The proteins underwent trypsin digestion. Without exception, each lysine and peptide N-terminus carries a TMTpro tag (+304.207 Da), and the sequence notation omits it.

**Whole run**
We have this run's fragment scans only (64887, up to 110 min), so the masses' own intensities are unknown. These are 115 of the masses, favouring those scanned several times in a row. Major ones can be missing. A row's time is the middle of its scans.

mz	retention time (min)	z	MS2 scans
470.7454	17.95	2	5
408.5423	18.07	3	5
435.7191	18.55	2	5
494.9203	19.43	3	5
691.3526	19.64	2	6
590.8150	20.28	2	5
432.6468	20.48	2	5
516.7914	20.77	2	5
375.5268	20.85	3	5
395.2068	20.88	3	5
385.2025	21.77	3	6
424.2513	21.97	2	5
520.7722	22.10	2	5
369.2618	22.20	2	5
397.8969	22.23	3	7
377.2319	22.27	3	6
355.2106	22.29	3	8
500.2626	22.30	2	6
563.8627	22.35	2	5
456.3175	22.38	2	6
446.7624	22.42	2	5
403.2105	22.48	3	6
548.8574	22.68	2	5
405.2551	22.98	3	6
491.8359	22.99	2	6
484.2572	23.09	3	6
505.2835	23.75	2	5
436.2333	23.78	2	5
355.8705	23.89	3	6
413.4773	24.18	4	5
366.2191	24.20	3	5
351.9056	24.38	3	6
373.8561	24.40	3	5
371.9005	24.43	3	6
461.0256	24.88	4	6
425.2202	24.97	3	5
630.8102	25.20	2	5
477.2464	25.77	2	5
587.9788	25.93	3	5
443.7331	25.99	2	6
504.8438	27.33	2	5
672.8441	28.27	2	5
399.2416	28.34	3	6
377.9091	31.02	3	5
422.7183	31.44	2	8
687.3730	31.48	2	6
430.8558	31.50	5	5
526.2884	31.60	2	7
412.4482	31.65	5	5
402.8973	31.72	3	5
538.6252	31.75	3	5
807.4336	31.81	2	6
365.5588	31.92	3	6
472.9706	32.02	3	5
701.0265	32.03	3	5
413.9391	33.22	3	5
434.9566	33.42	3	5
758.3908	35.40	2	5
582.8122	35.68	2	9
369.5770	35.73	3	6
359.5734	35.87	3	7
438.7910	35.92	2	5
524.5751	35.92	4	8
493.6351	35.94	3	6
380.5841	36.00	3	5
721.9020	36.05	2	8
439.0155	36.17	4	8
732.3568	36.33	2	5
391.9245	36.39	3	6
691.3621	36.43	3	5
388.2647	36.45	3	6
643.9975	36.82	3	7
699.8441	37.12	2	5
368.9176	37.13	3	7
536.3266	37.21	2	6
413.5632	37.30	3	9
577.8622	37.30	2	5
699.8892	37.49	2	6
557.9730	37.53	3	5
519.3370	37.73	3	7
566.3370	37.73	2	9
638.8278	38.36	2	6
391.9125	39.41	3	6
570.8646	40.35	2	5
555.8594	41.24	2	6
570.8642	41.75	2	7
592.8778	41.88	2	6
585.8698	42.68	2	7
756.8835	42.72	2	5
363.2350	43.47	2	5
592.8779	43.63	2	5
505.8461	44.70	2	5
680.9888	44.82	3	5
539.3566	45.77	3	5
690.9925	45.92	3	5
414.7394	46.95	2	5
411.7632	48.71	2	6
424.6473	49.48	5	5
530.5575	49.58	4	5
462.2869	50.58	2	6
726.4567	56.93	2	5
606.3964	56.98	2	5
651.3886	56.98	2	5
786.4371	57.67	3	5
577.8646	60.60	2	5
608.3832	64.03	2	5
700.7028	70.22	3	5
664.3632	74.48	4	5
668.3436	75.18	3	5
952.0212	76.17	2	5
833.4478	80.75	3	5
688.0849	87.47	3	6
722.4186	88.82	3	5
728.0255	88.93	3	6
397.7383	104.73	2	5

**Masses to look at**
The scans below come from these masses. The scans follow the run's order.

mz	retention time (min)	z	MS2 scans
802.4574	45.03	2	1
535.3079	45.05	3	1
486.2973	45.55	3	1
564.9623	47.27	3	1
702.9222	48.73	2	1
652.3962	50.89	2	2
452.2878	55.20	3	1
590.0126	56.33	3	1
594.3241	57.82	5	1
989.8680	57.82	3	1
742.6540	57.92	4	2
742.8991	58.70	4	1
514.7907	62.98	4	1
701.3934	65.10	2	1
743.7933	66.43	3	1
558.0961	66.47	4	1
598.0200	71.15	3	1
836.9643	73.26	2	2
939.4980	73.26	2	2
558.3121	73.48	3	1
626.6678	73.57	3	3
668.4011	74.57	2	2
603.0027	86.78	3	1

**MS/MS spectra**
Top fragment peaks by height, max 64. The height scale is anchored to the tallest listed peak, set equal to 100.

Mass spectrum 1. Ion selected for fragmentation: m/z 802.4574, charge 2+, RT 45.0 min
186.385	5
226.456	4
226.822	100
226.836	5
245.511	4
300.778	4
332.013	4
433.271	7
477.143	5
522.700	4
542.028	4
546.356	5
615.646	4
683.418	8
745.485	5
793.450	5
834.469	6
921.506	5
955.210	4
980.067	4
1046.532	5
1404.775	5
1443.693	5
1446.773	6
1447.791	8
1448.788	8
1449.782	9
Peptide candidates:
- QLHSYGYK, probability 90%
Marked peaks: b(1) (433.271); b(2) (546.356); b(3) (683.418); precursor-H2O^2 (793.450); y(4) (834.469); y(5) (921.506)

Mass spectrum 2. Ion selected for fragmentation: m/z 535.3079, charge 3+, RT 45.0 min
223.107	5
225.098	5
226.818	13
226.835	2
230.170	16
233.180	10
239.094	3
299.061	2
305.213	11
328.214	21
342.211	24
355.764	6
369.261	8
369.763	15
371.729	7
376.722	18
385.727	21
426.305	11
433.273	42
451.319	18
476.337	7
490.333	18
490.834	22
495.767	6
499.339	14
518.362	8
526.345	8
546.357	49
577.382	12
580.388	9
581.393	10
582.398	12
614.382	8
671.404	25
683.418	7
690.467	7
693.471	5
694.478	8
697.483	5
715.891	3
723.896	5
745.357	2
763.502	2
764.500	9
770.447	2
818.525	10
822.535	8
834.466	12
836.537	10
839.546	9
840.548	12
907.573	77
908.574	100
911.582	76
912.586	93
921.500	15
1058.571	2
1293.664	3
The same neutral mass as scan 1, in a different charge state and at about the same time. Recurring here: that scan's b(1), b(2), b(3), y(4) and y(5).
Peptide candidates:
- QLHSYGYK, probability 99%
Marked peaks: intact tag (305.213); b(3)^2 (342.211); b(4)-H2O^2 (376.722); b(4)^2 (385.727); b(1) (433.273); y(1) (451.319); b(6)^2 (495.767); a(2) (518.362); b(2) (546.357); y(2) (614.382); y(3) (671.404); b(3) (683.418); b(4) (770.447); y(4) (834.466); y(5) (921.500)

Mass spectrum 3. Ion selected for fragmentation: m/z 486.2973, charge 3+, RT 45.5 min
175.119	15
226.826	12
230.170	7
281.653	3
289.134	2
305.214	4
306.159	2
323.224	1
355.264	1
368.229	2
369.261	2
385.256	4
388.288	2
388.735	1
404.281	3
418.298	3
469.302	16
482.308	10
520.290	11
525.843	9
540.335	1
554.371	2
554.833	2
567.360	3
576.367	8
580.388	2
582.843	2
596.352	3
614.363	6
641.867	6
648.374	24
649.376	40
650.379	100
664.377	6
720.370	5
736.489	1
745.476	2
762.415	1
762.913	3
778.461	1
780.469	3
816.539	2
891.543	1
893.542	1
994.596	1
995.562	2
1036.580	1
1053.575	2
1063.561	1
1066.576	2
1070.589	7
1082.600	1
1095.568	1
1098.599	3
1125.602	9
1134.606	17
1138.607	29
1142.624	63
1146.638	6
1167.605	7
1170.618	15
Peptide candidates:
- KAEITMR, probability 90%
Marked peaks: y(1) (175.119); y(2)-NH3 (289.134); intact tag (305.214); y(2) (306.159); b(1)^2 (369.261); b(3)^2 (469.302); y(4) (520.290); b(4)^2 (525.843); b(5)-H2O^2 (567.360); b(5)^2 (576.367); y(6) (720.370)

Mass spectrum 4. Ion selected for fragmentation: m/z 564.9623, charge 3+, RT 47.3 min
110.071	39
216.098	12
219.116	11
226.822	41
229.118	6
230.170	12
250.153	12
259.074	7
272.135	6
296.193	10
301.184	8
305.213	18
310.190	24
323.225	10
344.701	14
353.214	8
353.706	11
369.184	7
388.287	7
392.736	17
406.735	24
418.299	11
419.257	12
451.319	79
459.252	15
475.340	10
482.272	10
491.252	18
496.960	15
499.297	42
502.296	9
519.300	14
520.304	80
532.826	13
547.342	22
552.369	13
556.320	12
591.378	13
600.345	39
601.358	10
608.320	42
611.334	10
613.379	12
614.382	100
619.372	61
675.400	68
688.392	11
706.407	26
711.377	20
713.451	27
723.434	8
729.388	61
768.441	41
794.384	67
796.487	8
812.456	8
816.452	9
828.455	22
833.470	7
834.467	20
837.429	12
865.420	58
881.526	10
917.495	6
Peptide candidates:
- TSDEGAVETPLNR, probability 99%
Marked peaks: y(4)^2 (250.153); y(2)-NH3 (272.135); intact tag (305.213); y(4)-NH3 (482.272); y(4) (499.297); y(5) (600.345); b(3) (608.320); y(6)-H2O (711.377); y(6) (729.388); b(5) (794.384); y(7) (828.455); a(6) (837.429); b(6) (865.420)
Likely also present: NTVSQM[Oxidation]VYK (3+, m/z 565.32): y(1) (451.319); b(2) (520.304); y(2) (614.382); b(3) (619.372); b(4) (706.407); y(3) (713.451); b(5) (834.467)

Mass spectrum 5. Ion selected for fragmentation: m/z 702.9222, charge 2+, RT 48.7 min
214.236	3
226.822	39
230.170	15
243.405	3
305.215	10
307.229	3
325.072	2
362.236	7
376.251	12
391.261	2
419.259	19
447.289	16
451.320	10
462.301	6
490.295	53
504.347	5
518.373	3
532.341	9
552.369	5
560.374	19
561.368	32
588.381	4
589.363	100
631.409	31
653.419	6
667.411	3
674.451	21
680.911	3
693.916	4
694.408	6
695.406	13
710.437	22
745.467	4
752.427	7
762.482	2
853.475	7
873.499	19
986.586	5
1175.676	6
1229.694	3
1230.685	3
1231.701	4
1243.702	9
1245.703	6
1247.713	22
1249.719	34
Peptide candidates:
- NIYGTTK, probability 99%
Marked peaks: intact tag (305.215); a(1) (391.261); b(1) (419.259); y(1) (451.320); a(2) (504.347); b(2) (532.341); y(2) (552.369); y(3) (653.419); a(3) (667.411); precursor-H2O^2 (693.916); precursor-NH3^2 (694.408); b(3) (695.406); y(4) (710.437); b(4) (752.427); b(5) (853.475); y(5) (873.499); y(6) (986.586)

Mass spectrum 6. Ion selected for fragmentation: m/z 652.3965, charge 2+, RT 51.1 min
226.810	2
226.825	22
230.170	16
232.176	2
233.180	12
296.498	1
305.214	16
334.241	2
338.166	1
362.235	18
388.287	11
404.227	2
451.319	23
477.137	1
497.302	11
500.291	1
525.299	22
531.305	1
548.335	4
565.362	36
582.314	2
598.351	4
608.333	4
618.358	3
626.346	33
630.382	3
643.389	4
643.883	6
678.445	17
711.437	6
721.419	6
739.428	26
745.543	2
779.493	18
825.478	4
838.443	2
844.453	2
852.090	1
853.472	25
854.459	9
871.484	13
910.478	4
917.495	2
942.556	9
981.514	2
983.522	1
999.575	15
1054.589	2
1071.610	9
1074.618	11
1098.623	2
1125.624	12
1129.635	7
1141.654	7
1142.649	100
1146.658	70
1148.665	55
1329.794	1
Peptide candidates: unknown

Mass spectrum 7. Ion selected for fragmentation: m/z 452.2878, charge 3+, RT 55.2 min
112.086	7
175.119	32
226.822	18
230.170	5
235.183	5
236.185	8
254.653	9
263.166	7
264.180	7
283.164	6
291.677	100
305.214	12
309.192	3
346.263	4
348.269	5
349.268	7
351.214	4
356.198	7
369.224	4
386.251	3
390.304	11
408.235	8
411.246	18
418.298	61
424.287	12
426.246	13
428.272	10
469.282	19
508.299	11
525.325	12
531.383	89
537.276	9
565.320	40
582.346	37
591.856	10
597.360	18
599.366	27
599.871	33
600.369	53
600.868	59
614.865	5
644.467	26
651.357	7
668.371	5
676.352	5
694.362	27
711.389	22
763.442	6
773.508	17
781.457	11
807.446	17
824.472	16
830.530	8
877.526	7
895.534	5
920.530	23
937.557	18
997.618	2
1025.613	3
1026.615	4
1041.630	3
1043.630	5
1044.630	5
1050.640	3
Peptide candidates:
- ILIEGPPRR, probability 99%
Marked peaks: R-NH3 immonium (112.086); y(1) (175.119); y(4)-NH3^2 (254.653); y(4)^2 (263.166); y(5)-NH3^2 (283.164); y(5)^2 (291.677); intact tag (305.214); internal PPR (351.214); y(6)^2 (356.198); a(1) (390.304); internal GPPR (408.235); y(3)-NH3 (411.246); b(1) (418.298); y(3) (428.272); y(8)^2 (469.282); y(4)-NH3 (508.299); y(4) (525.325); b(2) (531.383); y(5)-NH3 (565.320); y(5) (582.346); b(3) (644.467); y(6)-NH3 (694.362); y(6) (711.389); b(4) (773.508); y(7)-NH3 (807.446); y(7) (824.472); b(5) (830.530); y(8)-NH3 (920.530); y(8) (937.557)

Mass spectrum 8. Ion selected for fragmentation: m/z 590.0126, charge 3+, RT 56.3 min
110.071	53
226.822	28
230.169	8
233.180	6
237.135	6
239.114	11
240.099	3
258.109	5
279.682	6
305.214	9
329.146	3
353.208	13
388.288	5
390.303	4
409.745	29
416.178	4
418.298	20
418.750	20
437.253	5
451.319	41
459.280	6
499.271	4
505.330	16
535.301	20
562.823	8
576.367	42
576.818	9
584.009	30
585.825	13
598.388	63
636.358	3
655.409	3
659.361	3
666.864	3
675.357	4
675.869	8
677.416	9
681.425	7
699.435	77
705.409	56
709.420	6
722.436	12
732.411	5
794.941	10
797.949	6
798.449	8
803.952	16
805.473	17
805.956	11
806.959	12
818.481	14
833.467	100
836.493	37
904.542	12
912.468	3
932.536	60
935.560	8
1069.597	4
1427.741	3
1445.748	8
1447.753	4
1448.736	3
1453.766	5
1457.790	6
Peptide candidates:
- LSAEQVHTFK, probability 99%
Marked peaks: H immonium (110.071); internal VH (237.135); internal HT (239.114); internal EQ-H2O (240.099); internal EQ (258.109); intact tag (305.214); internal AEQ (329.146); a(1) (390.303); y(4)-H2O^2 (409.745); internal SAEQ (416.178); b(1) (418.298); y(4)^2 (418.750); y(1) (451.319); y(5)-H2O^2 (459.280); b(2) (505.330); b(7)^2 (535.301); b(3) (576.367); b(8)-H2O^2 (576.818); precursor-H2O^3 (584.009); b(8)^2 (585.825); y(2) (598.388); b(9)^2 (659.361); y(9)-H2O^2 (666.864); y(9)^2 (675.869); a(4) (677.416); y(3)-H2O (681.425); y(3) (699.435); b(4) (705.409); a(5) (805.473); y(4)-H2O (818.481); b(5) (833.467); y(4) (836.493); a(6) (904.542); b(6) (932.536); y(5) (935.560); b(7) (1069.597)

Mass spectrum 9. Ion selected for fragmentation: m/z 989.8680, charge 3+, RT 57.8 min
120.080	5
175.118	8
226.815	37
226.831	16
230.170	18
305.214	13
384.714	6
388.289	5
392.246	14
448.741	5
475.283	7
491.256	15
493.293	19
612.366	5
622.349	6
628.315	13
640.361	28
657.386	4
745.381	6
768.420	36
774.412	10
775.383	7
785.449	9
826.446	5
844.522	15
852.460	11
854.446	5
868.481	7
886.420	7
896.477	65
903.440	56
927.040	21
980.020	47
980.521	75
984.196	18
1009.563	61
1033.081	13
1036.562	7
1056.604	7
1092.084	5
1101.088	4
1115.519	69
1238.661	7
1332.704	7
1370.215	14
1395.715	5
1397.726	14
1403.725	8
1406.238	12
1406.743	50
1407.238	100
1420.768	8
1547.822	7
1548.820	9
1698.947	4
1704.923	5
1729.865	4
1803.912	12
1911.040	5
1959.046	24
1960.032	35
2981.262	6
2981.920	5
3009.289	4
Peptide candidates:
- STFQQLPGTGVKPDQFHSQTR, probability 99%
Marked peaks: F immonium (120.080); y(1) (175.118); intact tag (305.214); b(1) (392.246); b(2)-H2O (475.283); y(4) (491.256); b(2) (493.293); a(3) (612.366); b(3)-H2O (622.349); y(5) (628.315); b(3) (640.361); b(4) (768.420); y(10)^2 (774.412); y(6) (775.383); internal PGTGVK (844.522); y(12)^2 (852.460); a(5) (868.481); y(7)-NH3 (886.420); b(5) (896.477); y(7) (903.440); b(12)^2 (927.040); y(15)^2 (980.020); y(15)^2 isotope (980.521); precursor-NH3^3 (984.196); b(6) (1009.563); b(14)^2 (1033.081); y(16)^2 (1036.562); y(17)-NH3^2 (1092.084); y(9) (1115.519); b(11) (1420.768); y(10) (1547.822); y(10) isotope (1548.820); y(15) (1959.046)

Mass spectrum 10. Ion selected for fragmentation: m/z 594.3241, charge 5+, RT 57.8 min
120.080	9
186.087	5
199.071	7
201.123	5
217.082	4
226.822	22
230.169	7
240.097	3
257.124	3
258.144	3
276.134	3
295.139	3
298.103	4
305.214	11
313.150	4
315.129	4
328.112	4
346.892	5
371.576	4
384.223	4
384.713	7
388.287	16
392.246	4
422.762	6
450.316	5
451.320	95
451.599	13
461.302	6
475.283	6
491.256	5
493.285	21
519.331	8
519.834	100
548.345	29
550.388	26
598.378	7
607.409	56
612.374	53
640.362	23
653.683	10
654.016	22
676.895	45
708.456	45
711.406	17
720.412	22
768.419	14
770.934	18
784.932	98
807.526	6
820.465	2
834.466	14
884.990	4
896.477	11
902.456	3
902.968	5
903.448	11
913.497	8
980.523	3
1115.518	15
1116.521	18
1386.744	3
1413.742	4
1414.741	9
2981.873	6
The same neutral mass as scan 9, in a different charge state and at about the same time. Recurring here: scan 9's b(1), b(3), b(4), b(5), y(4), y(7) and y(9).
Peptide candidates:
- STFQQLPGTGVKPDQFHSQTR, probability 99%
Marked peaks: F immonium (120.080); intact tag (305.214); b(1) (392.246); b(2)-H2O (475.283); y(4) (491.256); b(3) (640.362); y(15)^3 (653.683); y(15)^3 isotope (654.016); b(4) (768.419); b(5) (896.477); y(7) (903.448); y(9) (1115.518); y(9) isotope (1116.521)

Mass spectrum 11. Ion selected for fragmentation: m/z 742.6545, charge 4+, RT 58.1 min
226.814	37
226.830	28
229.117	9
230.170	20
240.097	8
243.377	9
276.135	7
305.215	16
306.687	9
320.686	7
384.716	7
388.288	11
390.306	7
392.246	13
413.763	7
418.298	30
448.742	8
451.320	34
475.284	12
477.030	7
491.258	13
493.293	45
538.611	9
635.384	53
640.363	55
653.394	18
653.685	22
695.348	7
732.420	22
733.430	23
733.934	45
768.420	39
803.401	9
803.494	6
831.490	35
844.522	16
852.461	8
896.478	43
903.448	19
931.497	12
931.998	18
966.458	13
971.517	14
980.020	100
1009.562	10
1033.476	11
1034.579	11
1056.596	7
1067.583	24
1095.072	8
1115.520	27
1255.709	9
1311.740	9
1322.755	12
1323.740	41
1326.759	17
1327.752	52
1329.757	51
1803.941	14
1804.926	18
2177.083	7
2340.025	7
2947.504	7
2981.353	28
Same neutral mass as scan 10, at another charge and at about the same time. Shared peaks include scan 10's b(1), b(3), b(4), b(5), y(4), y(7), y(9) and y(15)^3.
Peptide candidates:
- STFQQLPGTGVKPDQFHSQTR, probability 99%
Marked peaks: intact tag (305.215); b(1) (392.246); b(2)-H2O (475.284); y(4) (491.258); b(2) (493.293); b(3) (640.363); y(15)^3 (653.685); b(4) (768.420); internal PGTGVK (844.522); y(12)^2 (852.461); b(5) (896.478); y(7) (903.448); y(14)^2 (931.497); y(14)^2 isotope (931.998); y(15)-NH3^2 (971.517); y(15)^2 (980.020); b(6) (1009.562); y(9) (1115.520)

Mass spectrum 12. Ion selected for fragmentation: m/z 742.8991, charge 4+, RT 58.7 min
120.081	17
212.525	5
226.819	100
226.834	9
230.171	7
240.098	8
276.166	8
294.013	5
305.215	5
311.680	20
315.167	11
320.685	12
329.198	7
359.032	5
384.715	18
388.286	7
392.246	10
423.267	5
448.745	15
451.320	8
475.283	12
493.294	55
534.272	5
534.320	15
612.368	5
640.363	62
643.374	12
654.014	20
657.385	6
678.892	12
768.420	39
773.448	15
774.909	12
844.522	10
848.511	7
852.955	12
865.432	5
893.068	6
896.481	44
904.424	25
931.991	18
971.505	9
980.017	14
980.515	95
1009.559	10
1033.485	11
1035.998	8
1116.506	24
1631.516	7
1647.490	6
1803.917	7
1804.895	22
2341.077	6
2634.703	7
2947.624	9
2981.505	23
Peptide candidates:
- STFQQLPGTGVKPDQ[Deamidated]FHSQTR, probability 50%
- STFQQLPGTGVKPDQFHSQ[Deamidated]TR, probability 45%
Positional isomers that this scan does not fully resolve.
Marked peaks (best match): F immonium (120.081); y(2) (276.166); intact tag (305.215); internal GTGV (315.167); b(1) (392.246); b(2)-H2O (475.283); b(2) (493.294); a(3) (612.368); b(3) (640.363); y(15)^3 (654.014); b(4) (768.420); y(10)^2 (774.909); internal PGTGVK (844.522); y(12)^2 (852.955); b(5) (896.481); y(7) (904.424); y(14)^2 (931.991); y(15)-H2O^2 (971.505); y(15)^2 (980.515); b(6) (1009.559); y(9) (1116.506)

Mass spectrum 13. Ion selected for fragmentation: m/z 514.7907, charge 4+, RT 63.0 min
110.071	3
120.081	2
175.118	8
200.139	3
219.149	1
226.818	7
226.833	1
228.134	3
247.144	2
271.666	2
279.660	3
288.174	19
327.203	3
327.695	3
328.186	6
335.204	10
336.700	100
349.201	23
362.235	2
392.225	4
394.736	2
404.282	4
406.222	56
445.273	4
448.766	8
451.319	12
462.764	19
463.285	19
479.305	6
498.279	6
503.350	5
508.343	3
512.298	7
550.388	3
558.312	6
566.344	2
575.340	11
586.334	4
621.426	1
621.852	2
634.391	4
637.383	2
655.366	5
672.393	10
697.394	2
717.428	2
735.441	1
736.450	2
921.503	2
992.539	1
Peptide candidates:
- GTPHNIVFVDPPFRR, probability 99%
Marked peaks: H immonium (110.071); F immonium (120.081); y(1) (175.118); internal NI-CO (200.139); internal VF-CO (219.149); internal NI (228.134); internal VF (247.144); y(4)-NH3^2 (279.660); y(4)^2 (288.174); internal NIV (327.203); y(5)-NH3^2 (328.186); y(5)^2 (336.700); b(4)^2 (349.201); b(1) (362.235); b(5)^2 (406.222); b(2)-H2O (445.273); b(6)^2 (462.764); b(2) (463.285); internal PPFR (498.279); b(7)^2 (512.298); y(4)-NH3 (558.312); y(4) (575.340); y(5)-NH3 (655.366); y(5) (672.393); b(4) (697.394)
Likely also present: VVMTADAVK (3+, m/z 514.65): y(1) (451.319); b(2) (503.350); y(2) (550.388); y(3) (621.426); b(3) (634.391); b(4) (735.441); y(4) (736.450); b(6) (921.503); b(7) (992.539)

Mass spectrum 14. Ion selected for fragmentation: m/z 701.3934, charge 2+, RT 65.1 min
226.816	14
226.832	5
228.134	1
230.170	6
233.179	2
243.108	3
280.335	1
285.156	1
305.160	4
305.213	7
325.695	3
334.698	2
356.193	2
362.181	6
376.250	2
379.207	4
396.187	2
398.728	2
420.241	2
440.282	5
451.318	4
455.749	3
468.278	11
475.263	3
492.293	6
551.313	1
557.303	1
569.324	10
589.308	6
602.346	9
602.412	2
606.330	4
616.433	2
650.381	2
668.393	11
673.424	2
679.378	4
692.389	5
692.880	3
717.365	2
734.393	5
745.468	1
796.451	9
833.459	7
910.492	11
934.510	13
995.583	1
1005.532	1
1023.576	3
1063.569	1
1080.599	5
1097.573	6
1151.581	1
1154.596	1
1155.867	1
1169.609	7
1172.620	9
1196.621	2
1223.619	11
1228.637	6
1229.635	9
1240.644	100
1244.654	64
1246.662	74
Peptide candidates:
- YTVQNLGFR, probability 99%
Marked peaks: internal NLG (285.156); y(2)-NH3 (305.160); intact tag (305.213); internal QNL (356.193); y(3)-NH3 (362.181); y(3) (379.207); a(1) (440.282); b(1) (468.278); y(4)-NH3 (475.263); y(4) (492.293); b(2)-H2O (551.313); b(2) (569.324); y(5)-NH3 (589.308); y(5) (606.330); b(3)-H2O (650.381); b(3) (668.393); precursor-H2O^2 (692.389); precursor-NH3^2 (692.880); y(6)-NH3 (717.365); y(6) (734.393); b(4) (796.451); y(7) (833.459); b(5) (910.492); y(8) (934.510); a(6) (995.583); b(6) (1023.576); b(7)-NH3 (1063.569); b(7) (1080.599)

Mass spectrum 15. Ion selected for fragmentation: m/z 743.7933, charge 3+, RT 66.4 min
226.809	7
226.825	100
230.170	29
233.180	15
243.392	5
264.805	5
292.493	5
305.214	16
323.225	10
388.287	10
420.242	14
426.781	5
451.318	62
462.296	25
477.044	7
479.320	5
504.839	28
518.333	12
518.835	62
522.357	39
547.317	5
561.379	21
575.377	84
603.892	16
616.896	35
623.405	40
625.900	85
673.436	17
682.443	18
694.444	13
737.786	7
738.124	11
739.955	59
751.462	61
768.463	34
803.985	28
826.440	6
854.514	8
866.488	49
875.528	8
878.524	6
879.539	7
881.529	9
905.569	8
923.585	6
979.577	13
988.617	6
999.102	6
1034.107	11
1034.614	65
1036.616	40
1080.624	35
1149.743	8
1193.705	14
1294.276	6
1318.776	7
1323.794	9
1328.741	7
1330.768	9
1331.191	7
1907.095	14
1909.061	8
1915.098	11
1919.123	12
Peptide candidates:
- DKALITIDGATAK, probability 99%
Marked peaks: intact tag (305.214); b(1) (420.242); b(2)^2 (426.781); y(1) (451.318); b(3)^2 (462.296); b(4)^2 (518.835); y(2) (522.357); b(5)^2 (575.377); b(6)-H2O^2 (616.896); y(3) (623.405); b(6)^2 (625.900); b(7)-H2O^2 (673.436); b(7)^2 (682.443); y(4) (694.444); precursor-H2O^3 (737.786); precursor-NH3^3 (738.124); b(8)^2 (739.955); y(5) (751.462); b(9)^2 (768.463); b(10)^2 (803.985); b(11)^2 (854.514); y(6) (866.488); y(12)^2 (905.569); b(3) (923.585); y(7) (979.577); y(8) (1080.624); b(5) (1149.743); y(9) (1193.705)

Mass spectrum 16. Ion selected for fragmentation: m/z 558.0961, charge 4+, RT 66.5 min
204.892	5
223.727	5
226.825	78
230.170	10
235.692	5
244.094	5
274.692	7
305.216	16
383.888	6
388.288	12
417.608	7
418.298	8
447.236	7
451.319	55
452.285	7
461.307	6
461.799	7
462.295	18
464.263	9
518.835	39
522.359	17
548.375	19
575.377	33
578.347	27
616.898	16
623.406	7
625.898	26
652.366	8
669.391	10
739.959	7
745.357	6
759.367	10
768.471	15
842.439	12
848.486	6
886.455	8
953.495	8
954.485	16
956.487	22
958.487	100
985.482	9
Same neutral mass as scan 15, in a different charge state and at about the same time. Recurring here: that scan's b(4)^2, b(5)^2, b(6)^2, b(8)^2, b(9)^2, y(1), y(2) and y(3).
Peptide candidates:
- DKALITIDGATAK, probability 99%
Marked peaks: internal DGA (244.094); intact tag (305.216); y(1) (451.319); b(3)^2 (462.295); b(4)^2 (518.835); y(2) (522.359); b(5)^2 (575.377); b(6)-H2O^2 (616.898); y(3) (623.406); b(6)^2 (625.898); b(8)^2 (739.959); b(9)^2 (768.471); y(6)-H2O (848.486)

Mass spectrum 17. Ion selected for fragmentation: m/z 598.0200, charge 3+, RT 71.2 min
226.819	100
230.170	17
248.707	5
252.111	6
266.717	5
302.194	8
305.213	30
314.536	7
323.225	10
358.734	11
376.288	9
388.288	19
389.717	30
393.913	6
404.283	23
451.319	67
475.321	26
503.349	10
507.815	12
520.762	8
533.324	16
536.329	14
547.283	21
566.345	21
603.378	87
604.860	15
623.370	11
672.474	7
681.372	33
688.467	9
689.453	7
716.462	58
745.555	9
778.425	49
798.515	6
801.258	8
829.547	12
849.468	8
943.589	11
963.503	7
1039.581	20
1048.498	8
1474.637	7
Peptide candidates:
- VAQLLNAPDDK, probability 99%
Marked peaks: intact tag (305.213); a(1) (376.288); y(4)^2 (389.717); b(1) (404.283); y(1) (451.319); b(2) (475.321); y(2) (566.345); b(3) (603.378); y(3) (681.372); a(4) (688.467); b(4) (716.462); y(4) (778.425); b(5) (829.547); y(5) (849.468); b(6) (943.589); y(6) (963.503)

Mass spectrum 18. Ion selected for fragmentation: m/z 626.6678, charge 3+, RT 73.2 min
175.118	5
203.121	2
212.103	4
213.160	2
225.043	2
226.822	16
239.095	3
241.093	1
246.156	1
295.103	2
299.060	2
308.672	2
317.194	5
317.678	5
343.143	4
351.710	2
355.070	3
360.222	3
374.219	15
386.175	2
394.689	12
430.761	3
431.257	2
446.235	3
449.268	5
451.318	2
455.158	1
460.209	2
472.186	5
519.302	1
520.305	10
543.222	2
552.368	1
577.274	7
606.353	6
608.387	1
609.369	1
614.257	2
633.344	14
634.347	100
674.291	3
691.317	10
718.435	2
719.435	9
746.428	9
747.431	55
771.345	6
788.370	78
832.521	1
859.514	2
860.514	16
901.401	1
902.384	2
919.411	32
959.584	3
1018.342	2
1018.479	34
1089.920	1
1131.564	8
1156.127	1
Peptide candidates:
- GSANILVMPNMEAAR, probability 99%
Marked peaks: y(1) (175.118); internal PN (212.103); internal LV (213.160); y(2) (246.156); y(3) (317.194); internal MPN (343.143); y(7)-NH3^2 (386.175); y(7)^2 (394.689); b(2)-H2O (431.257); y(4) (446.235); b(2) (449.268); y(8)^2 (460.209); internal PNME (472.186); b(3) (520.305); internal PNMEA (543.222); y(5) (577.274); a(4) (606.353); internal PNMEAA (614.257); b(4) (634.347); y(6)-NH3 (674.291); y(6) (691.317); a(5) (719.435); b(5) (747.431); y(7)-NH3 (771.345); y(7) (788.370); a(6) (832.521); b(6) (860.514); y(8)-H2O (901.401); y(8)-NH3 (902.384); y(8) (919.411); b(7) (959.584); y(9) (1018.479); y(10) (1131.564)

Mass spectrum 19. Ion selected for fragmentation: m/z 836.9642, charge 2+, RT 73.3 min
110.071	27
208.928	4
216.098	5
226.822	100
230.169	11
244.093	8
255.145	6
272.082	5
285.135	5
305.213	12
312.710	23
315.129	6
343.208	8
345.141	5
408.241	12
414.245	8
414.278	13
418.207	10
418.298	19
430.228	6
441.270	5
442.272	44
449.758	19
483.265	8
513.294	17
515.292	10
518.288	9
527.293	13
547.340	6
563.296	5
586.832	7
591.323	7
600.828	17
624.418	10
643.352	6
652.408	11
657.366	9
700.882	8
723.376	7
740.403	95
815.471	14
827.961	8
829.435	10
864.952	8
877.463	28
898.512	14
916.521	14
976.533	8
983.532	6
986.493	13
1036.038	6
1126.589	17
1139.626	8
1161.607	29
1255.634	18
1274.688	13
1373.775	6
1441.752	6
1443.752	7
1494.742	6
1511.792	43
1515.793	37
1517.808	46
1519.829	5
Peptide candidates:
- LETTSFVGVYPR, probability 90%
Marked peaks: y(2)-NH3 (255.145); intact tag (305.213); y(3)-NH3 (418.207); b(1) (418.298); b(2) (547.340); y(5) (591.323); precursor-H2O^2 (827.961); b(6) (983.532); y(10) (1126.589); b(8) (1139.626); y(11) (1255.634)
Likely also present: HPIYTHFLSQEAQDVIGQVHPQTAPAR (4+, m/z 836.94): y(3) (343.208); y(4) (414.245); y(5) (515.292); y(6) (643.352); b(3) (652.408); y(7) (740.403); b(4) (815.471); y(8) (877.463); b(5) (916.521); y(9) (976.533); y(11) (1161.607); y(12) (1274.688)

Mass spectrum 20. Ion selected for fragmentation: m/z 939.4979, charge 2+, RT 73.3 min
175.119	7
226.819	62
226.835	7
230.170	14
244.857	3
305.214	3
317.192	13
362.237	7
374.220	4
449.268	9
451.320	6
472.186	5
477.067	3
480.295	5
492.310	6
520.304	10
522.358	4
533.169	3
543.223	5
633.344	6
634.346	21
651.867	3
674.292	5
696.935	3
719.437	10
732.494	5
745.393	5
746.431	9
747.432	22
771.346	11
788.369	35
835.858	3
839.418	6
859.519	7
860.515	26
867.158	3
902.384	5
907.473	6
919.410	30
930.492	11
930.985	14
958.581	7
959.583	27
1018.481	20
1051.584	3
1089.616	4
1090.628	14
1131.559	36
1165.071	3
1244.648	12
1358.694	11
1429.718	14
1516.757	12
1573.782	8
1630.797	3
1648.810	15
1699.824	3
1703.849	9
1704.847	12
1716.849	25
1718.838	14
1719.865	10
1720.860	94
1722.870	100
Same neutral mass as scan 18, in a different charge state and at about the same time. Recurring here: that scan's b(6), b(7), y(1), y(3), y(7), y(8), y(9) and y(10).
Peptide candidates:
- GSANILVMPNMEAAR, probability 99%
Marked peaks: y(1) (175.119); intact tag (305.214); y(3) (317.192); b(1) (362.237); b(2) (449.268); internal PNME (472.186); a(3) (492.310); b(3) (520.304); internal PNMEA (543.223); b(4) (634.346); y(6)-NH3 (674.292); a(5) (719.437); b(5) (747.432); y(7)-NH3 (771.346); y(7) (788.369); b(6) (860.515); y(8)-NH3 (902.384); y(8) (919.410); precursor-H2O^2 (930.492); precursor-NH3^2 (930.985); b(7) (959.583); y(9) (1018.481); b(8) (1090.628); y(10) (1131.559); y(11) (1244.648); y(12) (1358.694); y(13) (1429.718); y(14) (1516.757)

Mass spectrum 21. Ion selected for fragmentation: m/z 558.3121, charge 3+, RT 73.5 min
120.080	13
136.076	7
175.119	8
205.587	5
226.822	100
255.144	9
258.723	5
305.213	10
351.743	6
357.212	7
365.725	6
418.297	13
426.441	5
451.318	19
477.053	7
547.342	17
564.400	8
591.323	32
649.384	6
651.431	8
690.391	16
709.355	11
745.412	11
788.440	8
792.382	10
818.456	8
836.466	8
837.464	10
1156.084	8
Same neutral mass as scan 19, in a different charge state and at about the same time. The peaks in common include that scan's b(1), b(2) and y(5).
Peptide candidates:
- LETTSFVGVYPR, probability 99%
Marked peaks: F immonium (120.080); Y immonium (136.076); y(1) (175.119); y(2)-NH3 (255.144); intact tag (305.213); b(1) (418.297); b(2) (547.342); y(5) (591.323); y(6) (690.391); b(5)-H2O (818.456); b(5) (836.466); y(7) (837.464)

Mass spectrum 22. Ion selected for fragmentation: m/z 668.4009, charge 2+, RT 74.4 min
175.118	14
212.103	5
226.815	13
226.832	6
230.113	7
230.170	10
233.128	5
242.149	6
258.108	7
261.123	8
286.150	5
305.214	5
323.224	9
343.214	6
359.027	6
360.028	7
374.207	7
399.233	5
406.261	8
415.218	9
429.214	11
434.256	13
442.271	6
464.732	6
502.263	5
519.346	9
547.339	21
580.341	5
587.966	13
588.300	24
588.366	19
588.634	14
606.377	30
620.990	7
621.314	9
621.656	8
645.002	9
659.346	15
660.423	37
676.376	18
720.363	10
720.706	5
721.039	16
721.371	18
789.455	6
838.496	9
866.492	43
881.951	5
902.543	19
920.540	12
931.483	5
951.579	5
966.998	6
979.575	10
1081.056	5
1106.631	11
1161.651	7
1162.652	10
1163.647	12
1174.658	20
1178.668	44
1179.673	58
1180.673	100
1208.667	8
Peptide candidates:
- ELLPYLQR, probability 99%
Marked peaks: y(1) (175.118); y(2)-NH3 (286.150); intact tag (305.214); internal LPY (374.207); y(3)-NH3 (399.233); a(1) (406.261); b(1) (434.256); internal PYLQ (502.263); a(2) (519.346); b(2) (547.339); y(5)-NH3 (659.346); b(3) (660.423); y(5) (676.376); y(6) (789.455); y(7) (902.543); b(5) (920.540)

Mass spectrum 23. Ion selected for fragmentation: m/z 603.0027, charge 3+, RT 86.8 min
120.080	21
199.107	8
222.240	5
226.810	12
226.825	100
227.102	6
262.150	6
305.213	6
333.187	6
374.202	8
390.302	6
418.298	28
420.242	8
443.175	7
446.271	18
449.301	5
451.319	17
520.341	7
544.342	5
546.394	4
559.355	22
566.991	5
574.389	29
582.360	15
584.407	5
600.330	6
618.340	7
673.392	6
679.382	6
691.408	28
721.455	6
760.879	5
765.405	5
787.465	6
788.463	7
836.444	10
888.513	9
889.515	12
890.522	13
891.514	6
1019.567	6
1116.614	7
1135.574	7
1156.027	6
Peptide candidates:
- DPTFAFELMK, probability 95%
Marked peaks: F immonium (120.080); intact tag (305.213); b(1) (420.242); y(1) (451.319); y(2) (582.360); b(3)-H2O (600.330); b(3) (618.340); b(4) (765.405); b(5) (836.444)

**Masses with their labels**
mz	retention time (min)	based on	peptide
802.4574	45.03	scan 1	QLHSYGYK
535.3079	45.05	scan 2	QLHSYGYK
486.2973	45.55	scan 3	KAEITMR
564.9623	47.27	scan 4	TSDEGAVETPLNR
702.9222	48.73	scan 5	NIYGTTK
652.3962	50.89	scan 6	no label
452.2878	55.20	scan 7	ILIEGPPRR
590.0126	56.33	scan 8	LSAEQVHTFK
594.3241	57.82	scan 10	STFQQLPGTGVKPDQFHSQTR
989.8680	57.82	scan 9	STFQQLPGTGVKPDQFHSQTR
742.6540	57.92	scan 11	STFQQLPGTGVKPDQFHSQTR
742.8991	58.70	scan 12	STFQQLPGTGVKPDQ[Deamidated]FHSQTR (site uncertain)
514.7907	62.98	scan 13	GTPHNIVFVDPPFRR
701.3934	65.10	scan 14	YTVQNLGFR
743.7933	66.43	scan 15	DKALITIDGATAK
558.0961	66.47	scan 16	DKALITIDGATAK
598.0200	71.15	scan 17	VAQLLNAPDDK
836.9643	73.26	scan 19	LETTSFVGVYPR
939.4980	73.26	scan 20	GSANILVMPNMEAAR
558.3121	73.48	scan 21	LETTSFVGVYPR
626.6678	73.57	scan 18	GSANILVMPNMEAAR
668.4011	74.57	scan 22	ELLPYLQR
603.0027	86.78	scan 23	DPTFAFELMK